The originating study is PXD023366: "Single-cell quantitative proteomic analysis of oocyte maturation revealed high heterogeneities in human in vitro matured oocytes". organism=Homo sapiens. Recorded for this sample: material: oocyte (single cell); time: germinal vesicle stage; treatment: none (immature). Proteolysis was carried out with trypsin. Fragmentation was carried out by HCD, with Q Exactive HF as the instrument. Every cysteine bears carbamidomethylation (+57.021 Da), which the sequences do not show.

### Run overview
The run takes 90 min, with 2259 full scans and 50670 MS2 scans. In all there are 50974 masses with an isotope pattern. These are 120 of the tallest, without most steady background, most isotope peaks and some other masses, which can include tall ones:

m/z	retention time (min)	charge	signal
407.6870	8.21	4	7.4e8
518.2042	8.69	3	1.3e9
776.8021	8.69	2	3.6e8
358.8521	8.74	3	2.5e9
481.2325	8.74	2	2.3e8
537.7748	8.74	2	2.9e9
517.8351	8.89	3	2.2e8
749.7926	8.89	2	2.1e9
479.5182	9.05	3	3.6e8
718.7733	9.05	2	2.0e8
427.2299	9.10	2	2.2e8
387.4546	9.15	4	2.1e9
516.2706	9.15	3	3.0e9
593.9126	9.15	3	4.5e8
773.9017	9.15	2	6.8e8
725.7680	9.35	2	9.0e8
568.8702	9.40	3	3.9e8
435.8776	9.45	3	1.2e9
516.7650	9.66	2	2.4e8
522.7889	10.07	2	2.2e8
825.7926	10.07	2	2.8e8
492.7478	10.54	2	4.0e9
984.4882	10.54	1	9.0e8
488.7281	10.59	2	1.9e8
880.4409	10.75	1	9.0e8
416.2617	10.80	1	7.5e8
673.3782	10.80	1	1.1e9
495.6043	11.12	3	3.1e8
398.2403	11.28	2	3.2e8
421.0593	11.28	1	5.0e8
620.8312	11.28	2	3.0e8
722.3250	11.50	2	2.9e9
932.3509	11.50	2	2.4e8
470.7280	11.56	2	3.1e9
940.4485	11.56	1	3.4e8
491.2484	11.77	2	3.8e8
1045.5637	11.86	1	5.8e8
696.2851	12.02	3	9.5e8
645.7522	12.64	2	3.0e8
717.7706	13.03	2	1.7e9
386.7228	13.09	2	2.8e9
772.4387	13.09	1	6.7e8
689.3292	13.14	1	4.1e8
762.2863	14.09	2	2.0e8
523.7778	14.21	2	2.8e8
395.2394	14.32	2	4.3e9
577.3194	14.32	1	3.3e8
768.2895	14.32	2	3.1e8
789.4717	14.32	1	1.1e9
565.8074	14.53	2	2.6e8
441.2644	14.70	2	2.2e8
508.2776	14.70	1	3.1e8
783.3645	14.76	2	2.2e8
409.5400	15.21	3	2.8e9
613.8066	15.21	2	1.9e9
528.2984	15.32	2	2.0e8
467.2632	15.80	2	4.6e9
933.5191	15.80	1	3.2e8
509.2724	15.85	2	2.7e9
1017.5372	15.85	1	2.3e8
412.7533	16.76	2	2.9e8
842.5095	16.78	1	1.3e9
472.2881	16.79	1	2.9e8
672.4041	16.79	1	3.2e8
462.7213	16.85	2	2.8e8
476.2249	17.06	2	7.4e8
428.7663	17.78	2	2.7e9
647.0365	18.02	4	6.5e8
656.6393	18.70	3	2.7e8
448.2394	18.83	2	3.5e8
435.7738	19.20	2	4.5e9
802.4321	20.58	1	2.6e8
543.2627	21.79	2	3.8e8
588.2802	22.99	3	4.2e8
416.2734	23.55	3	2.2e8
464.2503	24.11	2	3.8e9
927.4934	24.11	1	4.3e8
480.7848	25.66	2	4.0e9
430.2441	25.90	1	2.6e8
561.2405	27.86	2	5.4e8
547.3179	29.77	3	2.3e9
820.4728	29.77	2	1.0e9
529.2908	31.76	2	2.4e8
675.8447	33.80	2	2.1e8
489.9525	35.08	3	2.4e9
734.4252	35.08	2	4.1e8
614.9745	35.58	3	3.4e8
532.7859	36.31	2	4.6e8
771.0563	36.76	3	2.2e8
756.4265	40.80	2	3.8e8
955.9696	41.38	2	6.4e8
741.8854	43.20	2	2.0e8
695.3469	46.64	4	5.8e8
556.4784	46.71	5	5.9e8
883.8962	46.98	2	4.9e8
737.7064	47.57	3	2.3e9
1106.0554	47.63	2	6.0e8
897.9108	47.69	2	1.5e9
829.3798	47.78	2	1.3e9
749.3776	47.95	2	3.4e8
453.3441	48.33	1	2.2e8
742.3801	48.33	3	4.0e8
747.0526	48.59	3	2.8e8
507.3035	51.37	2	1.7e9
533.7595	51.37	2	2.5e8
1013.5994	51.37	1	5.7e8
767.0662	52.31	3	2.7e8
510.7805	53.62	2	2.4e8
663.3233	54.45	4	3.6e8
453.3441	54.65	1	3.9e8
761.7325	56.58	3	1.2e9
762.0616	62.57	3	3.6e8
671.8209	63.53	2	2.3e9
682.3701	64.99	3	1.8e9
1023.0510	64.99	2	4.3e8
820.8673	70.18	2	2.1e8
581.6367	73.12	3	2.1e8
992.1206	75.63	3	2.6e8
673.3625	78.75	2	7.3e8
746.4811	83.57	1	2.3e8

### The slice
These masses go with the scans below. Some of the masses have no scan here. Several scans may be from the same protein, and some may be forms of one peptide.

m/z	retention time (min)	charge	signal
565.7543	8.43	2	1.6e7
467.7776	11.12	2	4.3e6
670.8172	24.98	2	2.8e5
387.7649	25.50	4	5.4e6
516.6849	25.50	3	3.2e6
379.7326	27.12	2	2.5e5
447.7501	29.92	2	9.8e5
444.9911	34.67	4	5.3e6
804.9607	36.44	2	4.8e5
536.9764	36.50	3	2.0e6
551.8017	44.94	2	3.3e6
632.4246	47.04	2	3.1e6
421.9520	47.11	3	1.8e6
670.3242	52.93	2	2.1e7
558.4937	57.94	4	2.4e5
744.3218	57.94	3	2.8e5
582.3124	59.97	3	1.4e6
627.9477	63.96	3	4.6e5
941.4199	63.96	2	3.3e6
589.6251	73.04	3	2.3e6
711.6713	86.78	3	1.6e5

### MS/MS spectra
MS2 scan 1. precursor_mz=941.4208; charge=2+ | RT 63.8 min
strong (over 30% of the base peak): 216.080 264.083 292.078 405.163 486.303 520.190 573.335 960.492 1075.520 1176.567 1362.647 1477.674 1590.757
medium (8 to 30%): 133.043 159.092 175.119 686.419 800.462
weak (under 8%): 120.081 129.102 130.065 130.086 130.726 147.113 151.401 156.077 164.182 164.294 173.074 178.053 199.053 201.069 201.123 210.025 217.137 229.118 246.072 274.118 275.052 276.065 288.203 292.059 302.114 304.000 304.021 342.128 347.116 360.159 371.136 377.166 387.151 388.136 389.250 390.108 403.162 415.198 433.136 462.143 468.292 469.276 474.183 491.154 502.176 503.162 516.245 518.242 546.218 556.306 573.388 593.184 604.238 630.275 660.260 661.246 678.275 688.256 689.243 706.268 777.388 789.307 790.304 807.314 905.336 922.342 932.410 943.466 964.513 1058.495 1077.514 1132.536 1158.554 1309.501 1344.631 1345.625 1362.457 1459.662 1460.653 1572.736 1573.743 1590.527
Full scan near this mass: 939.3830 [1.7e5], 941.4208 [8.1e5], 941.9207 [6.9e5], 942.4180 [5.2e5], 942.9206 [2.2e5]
Potential peptides:
- CMLDWTDCNLSPTLR [high]
Peak annotations:
  175.119 y1
  288.203 y2
  389.250 y3
  486.303 y4
  573.335 y5
  686.419 y6
  800.462 y7
  960.492 y8
  1075.520 y9
  1176.567 y10
  1362.647 y11
  1477.674 y12
  1590.757 y13
  292.078 b2
  405.163 b3
  520.190 b4
  706.268 b5
  807.314 b6
  922.342 b7
  1309.501 b10
  468.292 y4-H2O
  469.276 y4-NH3
  556.306 y5-NH3
  943.466 y8-NH3
  1058.495 y9-NH3
  1158.554 y10-H2O
  1344.631 y11-H2O
  1345.625 y11-NH3
  1459.662 y12-H2O
  1460.653 y12-NH3
  1572.736 y13-H2O
  1573.743 y13-NH3
  387.151 b3-H2O
  502.176 b4-H2O
  688.256 b5-H2O
  789.307 b6-H2O
  133.043 a1
  264.083 a2
  377.166 a3
  678.275 a5
  932.410 precursor-H2O²⁺
  201.123 int LS
  229.118 int LD
  274.118 int DW-CO
  276.065 int DC
  302.114 int DW
  360.159 int MLD
  390.108 int DCN
  403.162 int DWT
  415.198 int LDW
  491.154 int TDCN
  516.245 int LDWT
  159.092 immonium W

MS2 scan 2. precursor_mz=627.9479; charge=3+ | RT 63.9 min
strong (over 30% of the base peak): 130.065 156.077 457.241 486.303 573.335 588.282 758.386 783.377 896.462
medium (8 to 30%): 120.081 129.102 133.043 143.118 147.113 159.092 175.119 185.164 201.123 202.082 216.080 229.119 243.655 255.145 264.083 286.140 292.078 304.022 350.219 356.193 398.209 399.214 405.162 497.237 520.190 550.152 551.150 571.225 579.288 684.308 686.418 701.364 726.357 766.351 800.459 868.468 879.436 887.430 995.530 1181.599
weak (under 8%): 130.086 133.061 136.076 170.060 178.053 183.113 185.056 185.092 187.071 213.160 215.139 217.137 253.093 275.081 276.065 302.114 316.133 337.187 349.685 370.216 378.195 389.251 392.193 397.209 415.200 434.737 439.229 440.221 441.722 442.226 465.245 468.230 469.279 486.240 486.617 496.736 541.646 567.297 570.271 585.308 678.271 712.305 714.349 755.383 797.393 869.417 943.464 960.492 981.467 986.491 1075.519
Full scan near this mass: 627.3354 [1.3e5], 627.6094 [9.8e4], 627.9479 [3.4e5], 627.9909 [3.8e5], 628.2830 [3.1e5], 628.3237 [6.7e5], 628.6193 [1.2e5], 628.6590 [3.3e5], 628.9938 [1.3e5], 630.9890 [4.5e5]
The same neutral mass as scan 1, at another charge and at about the same time. The peaks in common include scan 1's y1, y3, y4, y5, y6, y7, y8 and y9.
Potential peptides:
- CMLDWTDCNLSPTLR [high]
Peak annotations:
  175.119 y1
  389.251 y3
  486.303 y4
  243.655 y4²⁺
  573.335 y5
  686.418 y6
  800.459 y7
  960.492 y8
  1075.519 y9
  292.078 b2
  405.162 b3
  520.190 b4
  469.279 y4-NH3
  943.464 y8-NH3
  133.043 a1
  264.083 a2
  286.140 int SPT
  415.200 int LDW
  159.092 immonium W

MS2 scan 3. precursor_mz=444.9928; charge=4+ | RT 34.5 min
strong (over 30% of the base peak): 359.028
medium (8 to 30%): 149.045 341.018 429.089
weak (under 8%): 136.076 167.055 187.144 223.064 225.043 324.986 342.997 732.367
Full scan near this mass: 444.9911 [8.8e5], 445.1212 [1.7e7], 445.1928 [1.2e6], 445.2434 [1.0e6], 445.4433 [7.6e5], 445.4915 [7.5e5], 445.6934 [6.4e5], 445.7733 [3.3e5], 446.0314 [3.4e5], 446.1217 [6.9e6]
Potential peptides:
- TLTHLTLAGHIEWER [low]
Peak annotations:
  732.367 y5
  187.144 a2

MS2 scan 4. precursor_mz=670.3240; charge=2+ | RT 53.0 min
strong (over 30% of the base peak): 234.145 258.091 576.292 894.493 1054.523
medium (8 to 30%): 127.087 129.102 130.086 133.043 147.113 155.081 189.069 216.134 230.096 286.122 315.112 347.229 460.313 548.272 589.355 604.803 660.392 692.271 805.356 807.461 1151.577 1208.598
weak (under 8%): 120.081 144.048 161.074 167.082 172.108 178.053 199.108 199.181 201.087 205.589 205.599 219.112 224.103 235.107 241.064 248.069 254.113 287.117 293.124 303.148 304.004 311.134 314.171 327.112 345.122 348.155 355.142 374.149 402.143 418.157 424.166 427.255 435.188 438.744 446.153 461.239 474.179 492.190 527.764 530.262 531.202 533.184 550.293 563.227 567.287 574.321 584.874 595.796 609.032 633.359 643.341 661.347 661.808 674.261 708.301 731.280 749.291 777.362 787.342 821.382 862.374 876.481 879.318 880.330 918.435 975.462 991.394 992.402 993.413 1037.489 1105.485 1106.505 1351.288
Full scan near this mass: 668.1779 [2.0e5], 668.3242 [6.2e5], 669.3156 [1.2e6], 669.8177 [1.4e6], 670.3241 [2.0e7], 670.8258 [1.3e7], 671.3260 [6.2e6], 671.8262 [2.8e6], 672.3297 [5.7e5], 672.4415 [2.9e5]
Potential peptides:
- MGPCSFAELISK [high]
Peak annotations:
  147.113 y1
  234.145 y2
  347.229 y3
  460.313 y4
  589.355 y5
  660.392 y6
  807.461 y7
  894.493 y8
  1054.523 y9
  527.764 y9²⁺
  1151.577 y10
  576.292 y10²⁺
  1208.598 y11
  604.803 y11²⁺
  189.069 b2
  286.122 b3
  446.153 b4
  533.184 b5
  880.330 b8
  993.413 b9
  1106.505 b10
  129.102 y1-H2O
  130.086 y1-NH3
  216.134 y2-H2O
  876.481 y8-H2O
  438.744 y8-H2O²⁺
  1037.489 y9-NH3
  567.287 y10-H2O²⁺
  595.796 y11-H2O²⁺
  161.074 a2
  418.157 a4
  661.808 precursor-NH3²⁺
  127.087 int GP-CO
  155.081 int GP
  201.087 int AE
  219.112 int FA
  230.096 int PC-CO
  235.107 int SF
  248.069 int CS
  258.091 int PC
  314.171 int AEL
  315.112 int GPC
  327.112 int PCS-H2O
  345.122 int PCS
  348.155 int FAE
  402.143 int GPCS
  427.255 int AELI
  435.188 int SFAE
  461.239 int FAEL
  492.190 int PCSF
  563.227 int PCSFA
  692.271 int PCSFAE
  120.081 immonium F
  133.043 immonium C(cam)

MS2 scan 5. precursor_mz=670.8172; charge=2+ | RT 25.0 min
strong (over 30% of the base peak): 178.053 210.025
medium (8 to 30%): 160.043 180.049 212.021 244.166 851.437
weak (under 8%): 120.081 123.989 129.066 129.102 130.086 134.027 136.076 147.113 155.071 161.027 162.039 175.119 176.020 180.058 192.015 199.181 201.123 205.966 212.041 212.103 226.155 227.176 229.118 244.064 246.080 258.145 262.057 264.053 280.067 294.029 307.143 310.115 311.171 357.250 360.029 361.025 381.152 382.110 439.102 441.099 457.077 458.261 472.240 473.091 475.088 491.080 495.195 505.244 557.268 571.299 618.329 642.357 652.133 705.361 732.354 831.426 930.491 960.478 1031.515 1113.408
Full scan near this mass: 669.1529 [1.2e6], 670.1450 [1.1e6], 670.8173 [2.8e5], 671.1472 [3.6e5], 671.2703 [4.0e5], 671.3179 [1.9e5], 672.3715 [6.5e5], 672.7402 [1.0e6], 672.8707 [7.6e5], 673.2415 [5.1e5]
Potential peptides:
- DGHAWDIGDVQK [fairly high]
Peak annotations:
  147.113 y1
  960.478 y8
  1031.515 y9
  310.115 b3
  381.152 b4
  129.102 y1-H2O
  130.086 y1-NH3
  258.145 y2-NH3
  472.240 y4-NH3

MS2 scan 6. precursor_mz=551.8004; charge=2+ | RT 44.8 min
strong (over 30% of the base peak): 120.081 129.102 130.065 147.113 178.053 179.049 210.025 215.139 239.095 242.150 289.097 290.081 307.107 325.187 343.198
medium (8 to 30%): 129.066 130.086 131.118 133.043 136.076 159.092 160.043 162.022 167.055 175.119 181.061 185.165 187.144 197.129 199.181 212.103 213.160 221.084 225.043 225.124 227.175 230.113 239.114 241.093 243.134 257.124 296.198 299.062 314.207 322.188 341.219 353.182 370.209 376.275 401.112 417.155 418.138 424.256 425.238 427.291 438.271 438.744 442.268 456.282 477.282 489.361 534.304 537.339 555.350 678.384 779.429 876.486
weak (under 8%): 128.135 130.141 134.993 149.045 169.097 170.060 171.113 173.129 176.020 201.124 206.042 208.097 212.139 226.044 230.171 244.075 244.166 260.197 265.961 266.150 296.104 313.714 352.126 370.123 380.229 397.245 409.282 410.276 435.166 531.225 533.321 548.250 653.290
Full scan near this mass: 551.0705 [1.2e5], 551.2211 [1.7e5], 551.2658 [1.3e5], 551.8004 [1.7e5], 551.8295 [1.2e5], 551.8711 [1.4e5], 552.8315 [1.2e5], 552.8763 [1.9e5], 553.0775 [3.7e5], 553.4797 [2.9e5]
Potential peptides:
- LQTLVLQQC [high]
Peak annotations:
  179.049 y1
  307.107 y2
  435.166 y3
  548.250 y4
  242.150 b2
  343.198 b3
  456.282 b4
  555.350 b5
  289.097 y2-H2O
  290.081 y2-NH3
  417.155 y3-H2O
  418.138 y3-NH3
  531.225 y4-NH3
  225.124 b2-NH3
  325.187 b3-H2O
  438.271 b4-H2O
  537.339 b5-H2O
  296.198 int TLV-H2O
  314.207 int TLV
  341.219 int VLQ
  370.209 int LQQ
  427.291 int TLVL
  442.268 int QTLV
  133.043 immonium C(cam)

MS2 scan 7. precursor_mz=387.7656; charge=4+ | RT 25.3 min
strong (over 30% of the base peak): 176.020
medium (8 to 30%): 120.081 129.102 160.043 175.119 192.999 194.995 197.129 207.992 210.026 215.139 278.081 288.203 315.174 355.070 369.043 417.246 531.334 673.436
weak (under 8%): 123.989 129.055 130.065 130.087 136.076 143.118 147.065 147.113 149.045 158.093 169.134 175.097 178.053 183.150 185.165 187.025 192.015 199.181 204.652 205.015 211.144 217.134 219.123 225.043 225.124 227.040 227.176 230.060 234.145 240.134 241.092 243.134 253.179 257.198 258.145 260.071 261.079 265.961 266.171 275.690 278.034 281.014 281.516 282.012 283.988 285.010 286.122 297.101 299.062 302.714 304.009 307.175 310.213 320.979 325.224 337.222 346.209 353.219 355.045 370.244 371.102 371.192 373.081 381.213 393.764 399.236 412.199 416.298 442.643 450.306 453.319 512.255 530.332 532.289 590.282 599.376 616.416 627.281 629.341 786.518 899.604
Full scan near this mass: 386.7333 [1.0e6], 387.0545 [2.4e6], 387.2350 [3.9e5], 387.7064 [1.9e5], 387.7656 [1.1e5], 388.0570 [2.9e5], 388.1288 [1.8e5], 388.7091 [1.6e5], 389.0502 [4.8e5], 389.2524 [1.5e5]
Potential peptides:
- KKPVPVLLGSLLKR [fairly high]
Peak annotations:
  175.119 y1
  416.298 y3
  616.416 y5
  673.436 y6
  337.222 y6²⁺
  786.518 y7
  393.764 y7²⁺
  899.604 y8
  450.306 y8²⁺
  257.198 b2
  129.102 b2²⁺
  453.319 b4
  275.690 b5²⁺
  325.224 b6²⁺
  158.093 y1-NH3

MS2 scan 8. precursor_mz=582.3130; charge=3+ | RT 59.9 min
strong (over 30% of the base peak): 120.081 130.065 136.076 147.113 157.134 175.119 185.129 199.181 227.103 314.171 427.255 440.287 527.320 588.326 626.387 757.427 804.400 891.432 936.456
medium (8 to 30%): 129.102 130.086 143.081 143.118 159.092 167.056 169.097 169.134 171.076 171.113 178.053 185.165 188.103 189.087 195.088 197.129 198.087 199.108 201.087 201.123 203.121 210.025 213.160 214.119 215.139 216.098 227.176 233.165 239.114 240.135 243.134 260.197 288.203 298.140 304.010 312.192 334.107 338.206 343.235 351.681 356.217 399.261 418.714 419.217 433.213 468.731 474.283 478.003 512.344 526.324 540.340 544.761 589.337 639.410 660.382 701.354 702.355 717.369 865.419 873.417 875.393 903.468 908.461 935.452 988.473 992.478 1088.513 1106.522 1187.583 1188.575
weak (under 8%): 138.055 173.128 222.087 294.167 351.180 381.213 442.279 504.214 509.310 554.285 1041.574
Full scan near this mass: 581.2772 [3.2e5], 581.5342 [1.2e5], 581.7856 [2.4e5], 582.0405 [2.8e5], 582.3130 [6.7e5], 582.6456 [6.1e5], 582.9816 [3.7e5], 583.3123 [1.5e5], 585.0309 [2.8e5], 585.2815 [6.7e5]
Potential peptides:
- LAEILVNTSSENWIR [high]
Peak annotations:
  175.119 y1
  288.203 y2
  474.283 y3
  588.326 y4
  717.369 y5
  804.400 y6
  891.432 y7
  992.478 y8
  1106.522 y9
  185.129 b2
  314.171 b3
  427.255 b4
  540.340 b5
  639.410 b6
  873.417 y7-H2O
  1088.513 y9-H2O
  544.761 y9-H2O²⁺
  1187.583 y10-H2O
  1188.575 y10-NH3
  157.134 a2
  399.261 a4
  512.344 a5
  338.206 int EIL-H2O
  356.217 int EIL
  440.287 int ILVN
  159.092 immonium W

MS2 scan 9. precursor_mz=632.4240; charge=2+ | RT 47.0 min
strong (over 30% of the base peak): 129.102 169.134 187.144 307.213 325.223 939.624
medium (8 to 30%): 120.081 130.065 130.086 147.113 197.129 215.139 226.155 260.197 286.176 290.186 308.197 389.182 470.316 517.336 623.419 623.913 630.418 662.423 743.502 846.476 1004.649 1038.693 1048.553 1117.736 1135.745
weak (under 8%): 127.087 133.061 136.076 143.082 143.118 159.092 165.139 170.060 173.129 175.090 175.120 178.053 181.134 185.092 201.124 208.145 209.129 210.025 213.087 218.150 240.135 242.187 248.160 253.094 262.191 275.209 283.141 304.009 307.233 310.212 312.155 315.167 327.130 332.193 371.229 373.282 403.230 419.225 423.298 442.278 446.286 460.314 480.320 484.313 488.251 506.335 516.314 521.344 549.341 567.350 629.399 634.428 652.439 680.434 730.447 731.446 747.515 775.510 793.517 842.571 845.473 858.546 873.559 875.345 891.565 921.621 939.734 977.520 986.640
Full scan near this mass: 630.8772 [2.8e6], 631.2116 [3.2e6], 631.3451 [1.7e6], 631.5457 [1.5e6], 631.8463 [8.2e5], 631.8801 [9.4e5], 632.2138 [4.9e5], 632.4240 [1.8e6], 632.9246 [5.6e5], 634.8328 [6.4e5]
Potential peptides:
- KPVPVLLGSLLK [high]
Peak annotations:
  147.113 y1
  260.197 y2
  373.282 y3
  460.314 y4
  517.336 y5
  630.418 y6
  743.502 y7
  842.571 y8
  939.624 y9
  470.316 y9²⁺
  1038.693 y10
  1135.745 y11
  226.155 b2
  325.223 b3
  521.344 b5
  634.428 b6
  747.515 b7
  891.565 b9
  446.286 b9²⁺
  1004.649 b10
  1117.736 b11
  129.102 y1-H2O
  130.086 y1-NH3
  242.187 y2-H2O
  921.621 y9-H2O
  208.145 b2-H2O
  209.129 b2-NH3
  307.213 b3-H2O
  308.197 b3-NH3
  873.559 b9-H2O
  986.640 b10-H2O
  623.419 precursor-H2O²⁺
  623.913 precursor-NH3²⁺
  169.134 int PV-CO
  173.129 int SL-CO
  197.129 int PV
  201.124 int SL
  310.212 int PVL
  371.229 int LLGS
  423.298 int PVLL
  480.320 int PVLLG
  506.335 int PVPVL
  567.350 int PVLLGS
Further peaks fit a co-eluting peptide: TLAMDTILANAK/2 at m/z 631.34, with b2 215.139, y2 218.150, b3 286.176, y3 332.193, y4 403.230, y5 516.314, y6 629.399, y7 730.447, y8 845.473

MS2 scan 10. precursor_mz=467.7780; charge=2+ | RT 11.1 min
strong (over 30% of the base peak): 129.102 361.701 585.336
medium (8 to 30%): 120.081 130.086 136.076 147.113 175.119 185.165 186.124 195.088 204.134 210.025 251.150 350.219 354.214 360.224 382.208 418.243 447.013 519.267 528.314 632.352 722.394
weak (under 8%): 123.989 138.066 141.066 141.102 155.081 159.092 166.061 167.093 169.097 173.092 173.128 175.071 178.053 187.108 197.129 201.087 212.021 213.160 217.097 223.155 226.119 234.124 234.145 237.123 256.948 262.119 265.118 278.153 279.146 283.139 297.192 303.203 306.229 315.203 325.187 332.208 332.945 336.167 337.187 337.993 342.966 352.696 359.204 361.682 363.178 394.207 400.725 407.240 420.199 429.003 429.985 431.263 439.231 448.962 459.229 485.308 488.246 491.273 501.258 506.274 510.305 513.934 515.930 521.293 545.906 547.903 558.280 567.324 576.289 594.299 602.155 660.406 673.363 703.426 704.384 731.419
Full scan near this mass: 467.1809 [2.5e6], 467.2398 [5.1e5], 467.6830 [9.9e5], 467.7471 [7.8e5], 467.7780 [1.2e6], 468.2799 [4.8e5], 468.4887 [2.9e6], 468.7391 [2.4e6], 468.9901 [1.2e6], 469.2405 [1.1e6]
Potential peptides:
- VLHGPAGVGK [high]
Peak annotations:
  147.113 y1
  204.134 y2
  303.203 y3
  360.224 y4
  431.263 y5
  528.314 y6
  585.336 y7
  722.394 y8
  361.701 y8²⁺
  418.243 y9²⁺
  213.160 b2
  350.219 b3
  407.240 b4
  632.352 b7
  731.419 b8
  129.102 y1-H2O
  130.086 y1-NH3
  186.124 y2-H2O
  187.108 y2-NH3
  332.208 b3-H2O
  185.165 a2
  703.426 a8
  141.102 int PA-CO
  155.081 int GP
  167.093 int HG-CO
  169.097 int PA
  195.088 int HG
  223.155 int LH-CO
  226.119 int GPA
  251.150 int LH
  283.139 int GPAG
  325.187 int PAGV
  363.178 int HGPA
  382.208 int PAGVG

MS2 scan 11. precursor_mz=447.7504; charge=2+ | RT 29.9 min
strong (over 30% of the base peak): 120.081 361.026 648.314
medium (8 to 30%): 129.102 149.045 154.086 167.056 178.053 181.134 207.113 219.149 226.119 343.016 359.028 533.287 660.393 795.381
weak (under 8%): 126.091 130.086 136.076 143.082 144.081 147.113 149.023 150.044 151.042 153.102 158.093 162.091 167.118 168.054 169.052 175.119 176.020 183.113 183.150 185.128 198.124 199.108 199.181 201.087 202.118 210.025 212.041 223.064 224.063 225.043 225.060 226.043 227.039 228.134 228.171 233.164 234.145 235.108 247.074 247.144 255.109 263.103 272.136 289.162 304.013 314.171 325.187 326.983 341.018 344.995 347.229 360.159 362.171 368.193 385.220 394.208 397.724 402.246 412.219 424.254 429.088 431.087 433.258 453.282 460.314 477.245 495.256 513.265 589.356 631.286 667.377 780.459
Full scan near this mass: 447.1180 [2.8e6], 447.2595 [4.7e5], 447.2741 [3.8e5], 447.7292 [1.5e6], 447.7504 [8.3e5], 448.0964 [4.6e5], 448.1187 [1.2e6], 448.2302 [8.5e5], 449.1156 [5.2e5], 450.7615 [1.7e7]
Compared with scan 4, the neutral mass is about 445.15 Da lighter. Shared peaks include scan 4's y1, y2, y3, y4, y5 and y6.
Potential peptides:
- SFAELISK [fairly high]
Peak annotations:
  147.113 y1
  234.145 y2
  347.229 y3
  460.314 y4
  589.356 y5
  660.393 y6
  235.108 b2
  129.102 y1-H2O
  130.086 y1-NH3
  207.113 a2
  120.081 immonium F

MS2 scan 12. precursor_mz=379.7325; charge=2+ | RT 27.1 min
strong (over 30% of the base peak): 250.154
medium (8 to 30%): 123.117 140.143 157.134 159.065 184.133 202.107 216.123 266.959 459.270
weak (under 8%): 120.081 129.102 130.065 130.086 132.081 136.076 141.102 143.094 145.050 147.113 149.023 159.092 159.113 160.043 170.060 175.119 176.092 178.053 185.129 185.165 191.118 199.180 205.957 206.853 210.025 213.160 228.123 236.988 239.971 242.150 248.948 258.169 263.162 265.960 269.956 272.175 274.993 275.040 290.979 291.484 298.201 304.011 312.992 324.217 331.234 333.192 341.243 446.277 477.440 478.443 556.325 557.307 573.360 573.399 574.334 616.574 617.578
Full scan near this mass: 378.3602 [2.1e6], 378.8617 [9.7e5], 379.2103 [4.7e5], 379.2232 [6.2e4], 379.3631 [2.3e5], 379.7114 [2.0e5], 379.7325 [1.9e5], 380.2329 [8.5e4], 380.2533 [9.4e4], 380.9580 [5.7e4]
Potential peptides:
- AIQASIR [low]
- ALQASLR [low]
Peak annotations (best match):
  175.119 y1
  446.277 y4
  574.334 y5
  185.129 b2
  556.325 y5-H2O
  557.307 y5-NH3
  157.134 a2

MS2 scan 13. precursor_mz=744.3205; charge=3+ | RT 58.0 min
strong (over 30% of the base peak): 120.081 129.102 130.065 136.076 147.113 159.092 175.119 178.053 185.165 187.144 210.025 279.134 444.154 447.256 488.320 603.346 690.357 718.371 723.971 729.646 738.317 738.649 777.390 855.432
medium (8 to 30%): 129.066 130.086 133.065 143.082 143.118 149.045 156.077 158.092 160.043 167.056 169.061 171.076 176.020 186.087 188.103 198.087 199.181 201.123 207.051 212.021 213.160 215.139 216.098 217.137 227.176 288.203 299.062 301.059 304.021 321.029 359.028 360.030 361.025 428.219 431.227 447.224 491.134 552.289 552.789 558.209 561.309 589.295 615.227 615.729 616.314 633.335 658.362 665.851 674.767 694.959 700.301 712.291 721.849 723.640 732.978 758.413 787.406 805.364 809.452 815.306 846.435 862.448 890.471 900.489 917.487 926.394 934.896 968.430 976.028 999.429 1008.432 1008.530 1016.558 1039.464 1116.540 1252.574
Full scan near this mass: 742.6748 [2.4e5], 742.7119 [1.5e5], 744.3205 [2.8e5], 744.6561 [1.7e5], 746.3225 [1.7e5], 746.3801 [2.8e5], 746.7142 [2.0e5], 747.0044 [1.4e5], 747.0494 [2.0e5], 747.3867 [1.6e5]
Potential peptides:
- NTFWQGDIDNFHDDVTLR + a calcium ion in place of two protons (+37.947 Da) (site open) [fairly high]
Peak annotations:
  175.119 y1
  288.203 y2
  488.320 y4
  603.346 y5
  718.371 y6
  855.432 y7
  428.219 y7²⁺
  1116.540 y9
  934.896 y15²⁺
  1008.432 y16²⁺
  216.098 b2
  158.092 y1-NH3
  999.429 y16-H2O²⁺
  198.087 b2-H2O
  188.103 a2
  738.317 precursor-H2O³⁺
  738.649 precursor-NH3³⁺
  120.081 immonium F
  159.092 immonium W

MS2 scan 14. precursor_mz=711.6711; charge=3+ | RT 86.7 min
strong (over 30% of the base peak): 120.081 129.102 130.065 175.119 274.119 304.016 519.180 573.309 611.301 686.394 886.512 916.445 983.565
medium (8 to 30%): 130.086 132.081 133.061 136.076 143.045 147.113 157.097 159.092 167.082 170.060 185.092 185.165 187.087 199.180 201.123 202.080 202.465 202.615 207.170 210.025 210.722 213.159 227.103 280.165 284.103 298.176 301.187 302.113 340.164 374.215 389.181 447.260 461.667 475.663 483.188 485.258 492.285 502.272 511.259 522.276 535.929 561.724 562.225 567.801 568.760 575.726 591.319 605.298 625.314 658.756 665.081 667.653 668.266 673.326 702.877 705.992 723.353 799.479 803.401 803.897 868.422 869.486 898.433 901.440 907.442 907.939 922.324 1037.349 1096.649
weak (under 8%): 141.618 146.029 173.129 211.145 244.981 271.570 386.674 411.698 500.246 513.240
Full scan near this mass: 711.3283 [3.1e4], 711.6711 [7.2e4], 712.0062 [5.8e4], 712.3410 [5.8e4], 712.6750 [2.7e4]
Potential peptides:
- DWPELQDDIPSILAQAQR + a calcium ion in place of two protons (+37.947 Da) (site open) [fairly high]
Peak annotations:
  175.119 y1
  374.215 y3
  502.272 y4
  573.309 y5
  686.394 y6
  799.479 y7
  886.512 y8
  983.565 y9
  492.285 y9²⁺
  1096.649 y10
  803.401 y14²⁺
  916.445 y16²⁺
  611.301 y16³⁺
  673.326 y17³⁺
  302.113 b2
  922.324 b7
  1037.349 b8
  869.486 y8-NH3
  907.442 y16-H2O²⁺
  907.939 y16-NH3²⁺
  284.103 b2-H2O
  274.119 a2
  705.992 precursor-NH3³⁺
  280.165 int IPS-H2O
  298.176 int IPS
  159.092 immonium W
  803.897 y14²⁺ 13C

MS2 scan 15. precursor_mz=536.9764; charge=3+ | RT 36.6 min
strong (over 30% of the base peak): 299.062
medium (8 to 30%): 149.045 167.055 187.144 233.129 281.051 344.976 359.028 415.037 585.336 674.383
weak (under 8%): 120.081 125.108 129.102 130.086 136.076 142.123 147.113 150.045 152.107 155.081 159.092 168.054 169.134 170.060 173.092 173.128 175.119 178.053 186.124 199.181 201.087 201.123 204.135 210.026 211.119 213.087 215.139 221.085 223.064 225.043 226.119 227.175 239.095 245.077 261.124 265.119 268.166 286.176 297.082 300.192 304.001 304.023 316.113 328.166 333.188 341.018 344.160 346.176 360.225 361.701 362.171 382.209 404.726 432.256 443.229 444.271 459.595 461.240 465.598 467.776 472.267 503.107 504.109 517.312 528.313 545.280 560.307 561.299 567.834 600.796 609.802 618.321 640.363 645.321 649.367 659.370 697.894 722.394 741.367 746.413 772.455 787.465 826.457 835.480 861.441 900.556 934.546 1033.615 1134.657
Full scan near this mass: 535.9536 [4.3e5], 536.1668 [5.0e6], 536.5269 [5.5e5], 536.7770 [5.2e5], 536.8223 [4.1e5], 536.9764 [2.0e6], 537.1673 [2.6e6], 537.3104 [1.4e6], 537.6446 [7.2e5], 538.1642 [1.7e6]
Against scan 10, this peptide measures about 674.37 Da heavier. Shared peaks include scan 10's y1, y2, y4, y6, y7, y8 and y8²⁺.
Potential peptides:
- LTPYTVVLHGPAGVGK [high]
Peak annotations:
  147.113 y1
  204.135 y2
  152.107 y3²⁺
  360.225 y4
  528.313 y6
  585.336 y7
  722.394 y8
  361.701 y8²⁺
  835.480 y9
  934.546 y10
  467.776 y10²⁺
  1033.615 y11
  517.312 y11²⁺
  1134.657 y12
  567.834 y12²⁺
  649.367 y13²⁺
  697.894 y14²⁺
  465.598 y14³⁺
  215.139 b2
  129.102 y1-H2O
  130.086 y1-NH3
  186.124 y2-H2O
  286.176 y3-NH3
  640.363 y13-H2O²⁺
  187.144 a2
  136.076 immonium Y

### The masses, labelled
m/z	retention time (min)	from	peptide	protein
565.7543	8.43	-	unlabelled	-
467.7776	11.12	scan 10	VLHGPAGVGK	NLRP7
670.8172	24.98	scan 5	DGHAWDIGDVQK	NLRP7
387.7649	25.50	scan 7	KKPVPVLLGSLLKR	NLRP7
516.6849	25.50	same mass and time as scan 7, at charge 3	KKPVPVLLGSLLKR	NLRP7
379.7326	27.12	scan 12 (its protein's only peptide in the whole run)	AIQASIR (I or L uncertain)	TACC3 (or a close relative) (rests on one peptide)
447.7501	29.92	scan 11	SFAELISK	NLRP7
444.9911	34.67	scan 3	TLTHLTLAGHIEWER (uncertain)	NLRP7, if the peptide is right
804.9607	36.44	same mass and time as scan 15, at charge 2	LTPYTVVLHGPAGVGK	NLRP7
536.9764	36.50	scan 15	LTPYTVVLHGPAGVGK	NLRP7
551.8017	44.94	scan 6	LQTLVLQQC	NLRP7
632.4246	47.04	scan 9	KPVPVLLGSLLK	NLRP7
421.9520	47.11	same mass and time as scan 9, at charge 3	KPVPVLLGSLLK	NLRP7
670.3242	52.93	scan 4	MGPCSFAELISK	NLRP7
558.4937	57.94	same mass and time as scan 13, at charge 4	NTFWQGDIDNFHDDVTLR + a calcium ion in place of two protons (+37.947 Da) (site open)	NLRP7
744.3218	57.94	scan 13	NTFWQGDIDNFHDDVTLR and a calcium ion in place of two protons (+37.947 Da), position not fixed by the fragments	NLRP7
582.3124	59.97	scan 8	LAEILVNTSSENWIR	NLRP7
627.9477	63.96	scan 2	CMLDWTDCNLSPTLR	NLRP7
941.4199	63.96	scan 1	CMLDWTDCNLSPTLR	NLRP7
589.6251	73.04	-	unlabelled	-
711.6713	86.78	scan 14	DWPELQDDIPSILAQAQR plus a calcium ion in place of two protons (+37.947 Da), site not determined	NLRP7

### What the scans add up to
- Scans 1, 2, 4, 5, 6, 7, 8, 9, 10, 11, 13, 14 and 15: 12 peptides of NACHT, LRR and PYD domains-containing protein 7 (NLRP7, Q8WX94). These scans cover residues 54-68, 136-153, 169-184, 191-205, 218-247, 276-289, 491-502 and 877-885 of its 980 residues. Scan 3 may belong here too.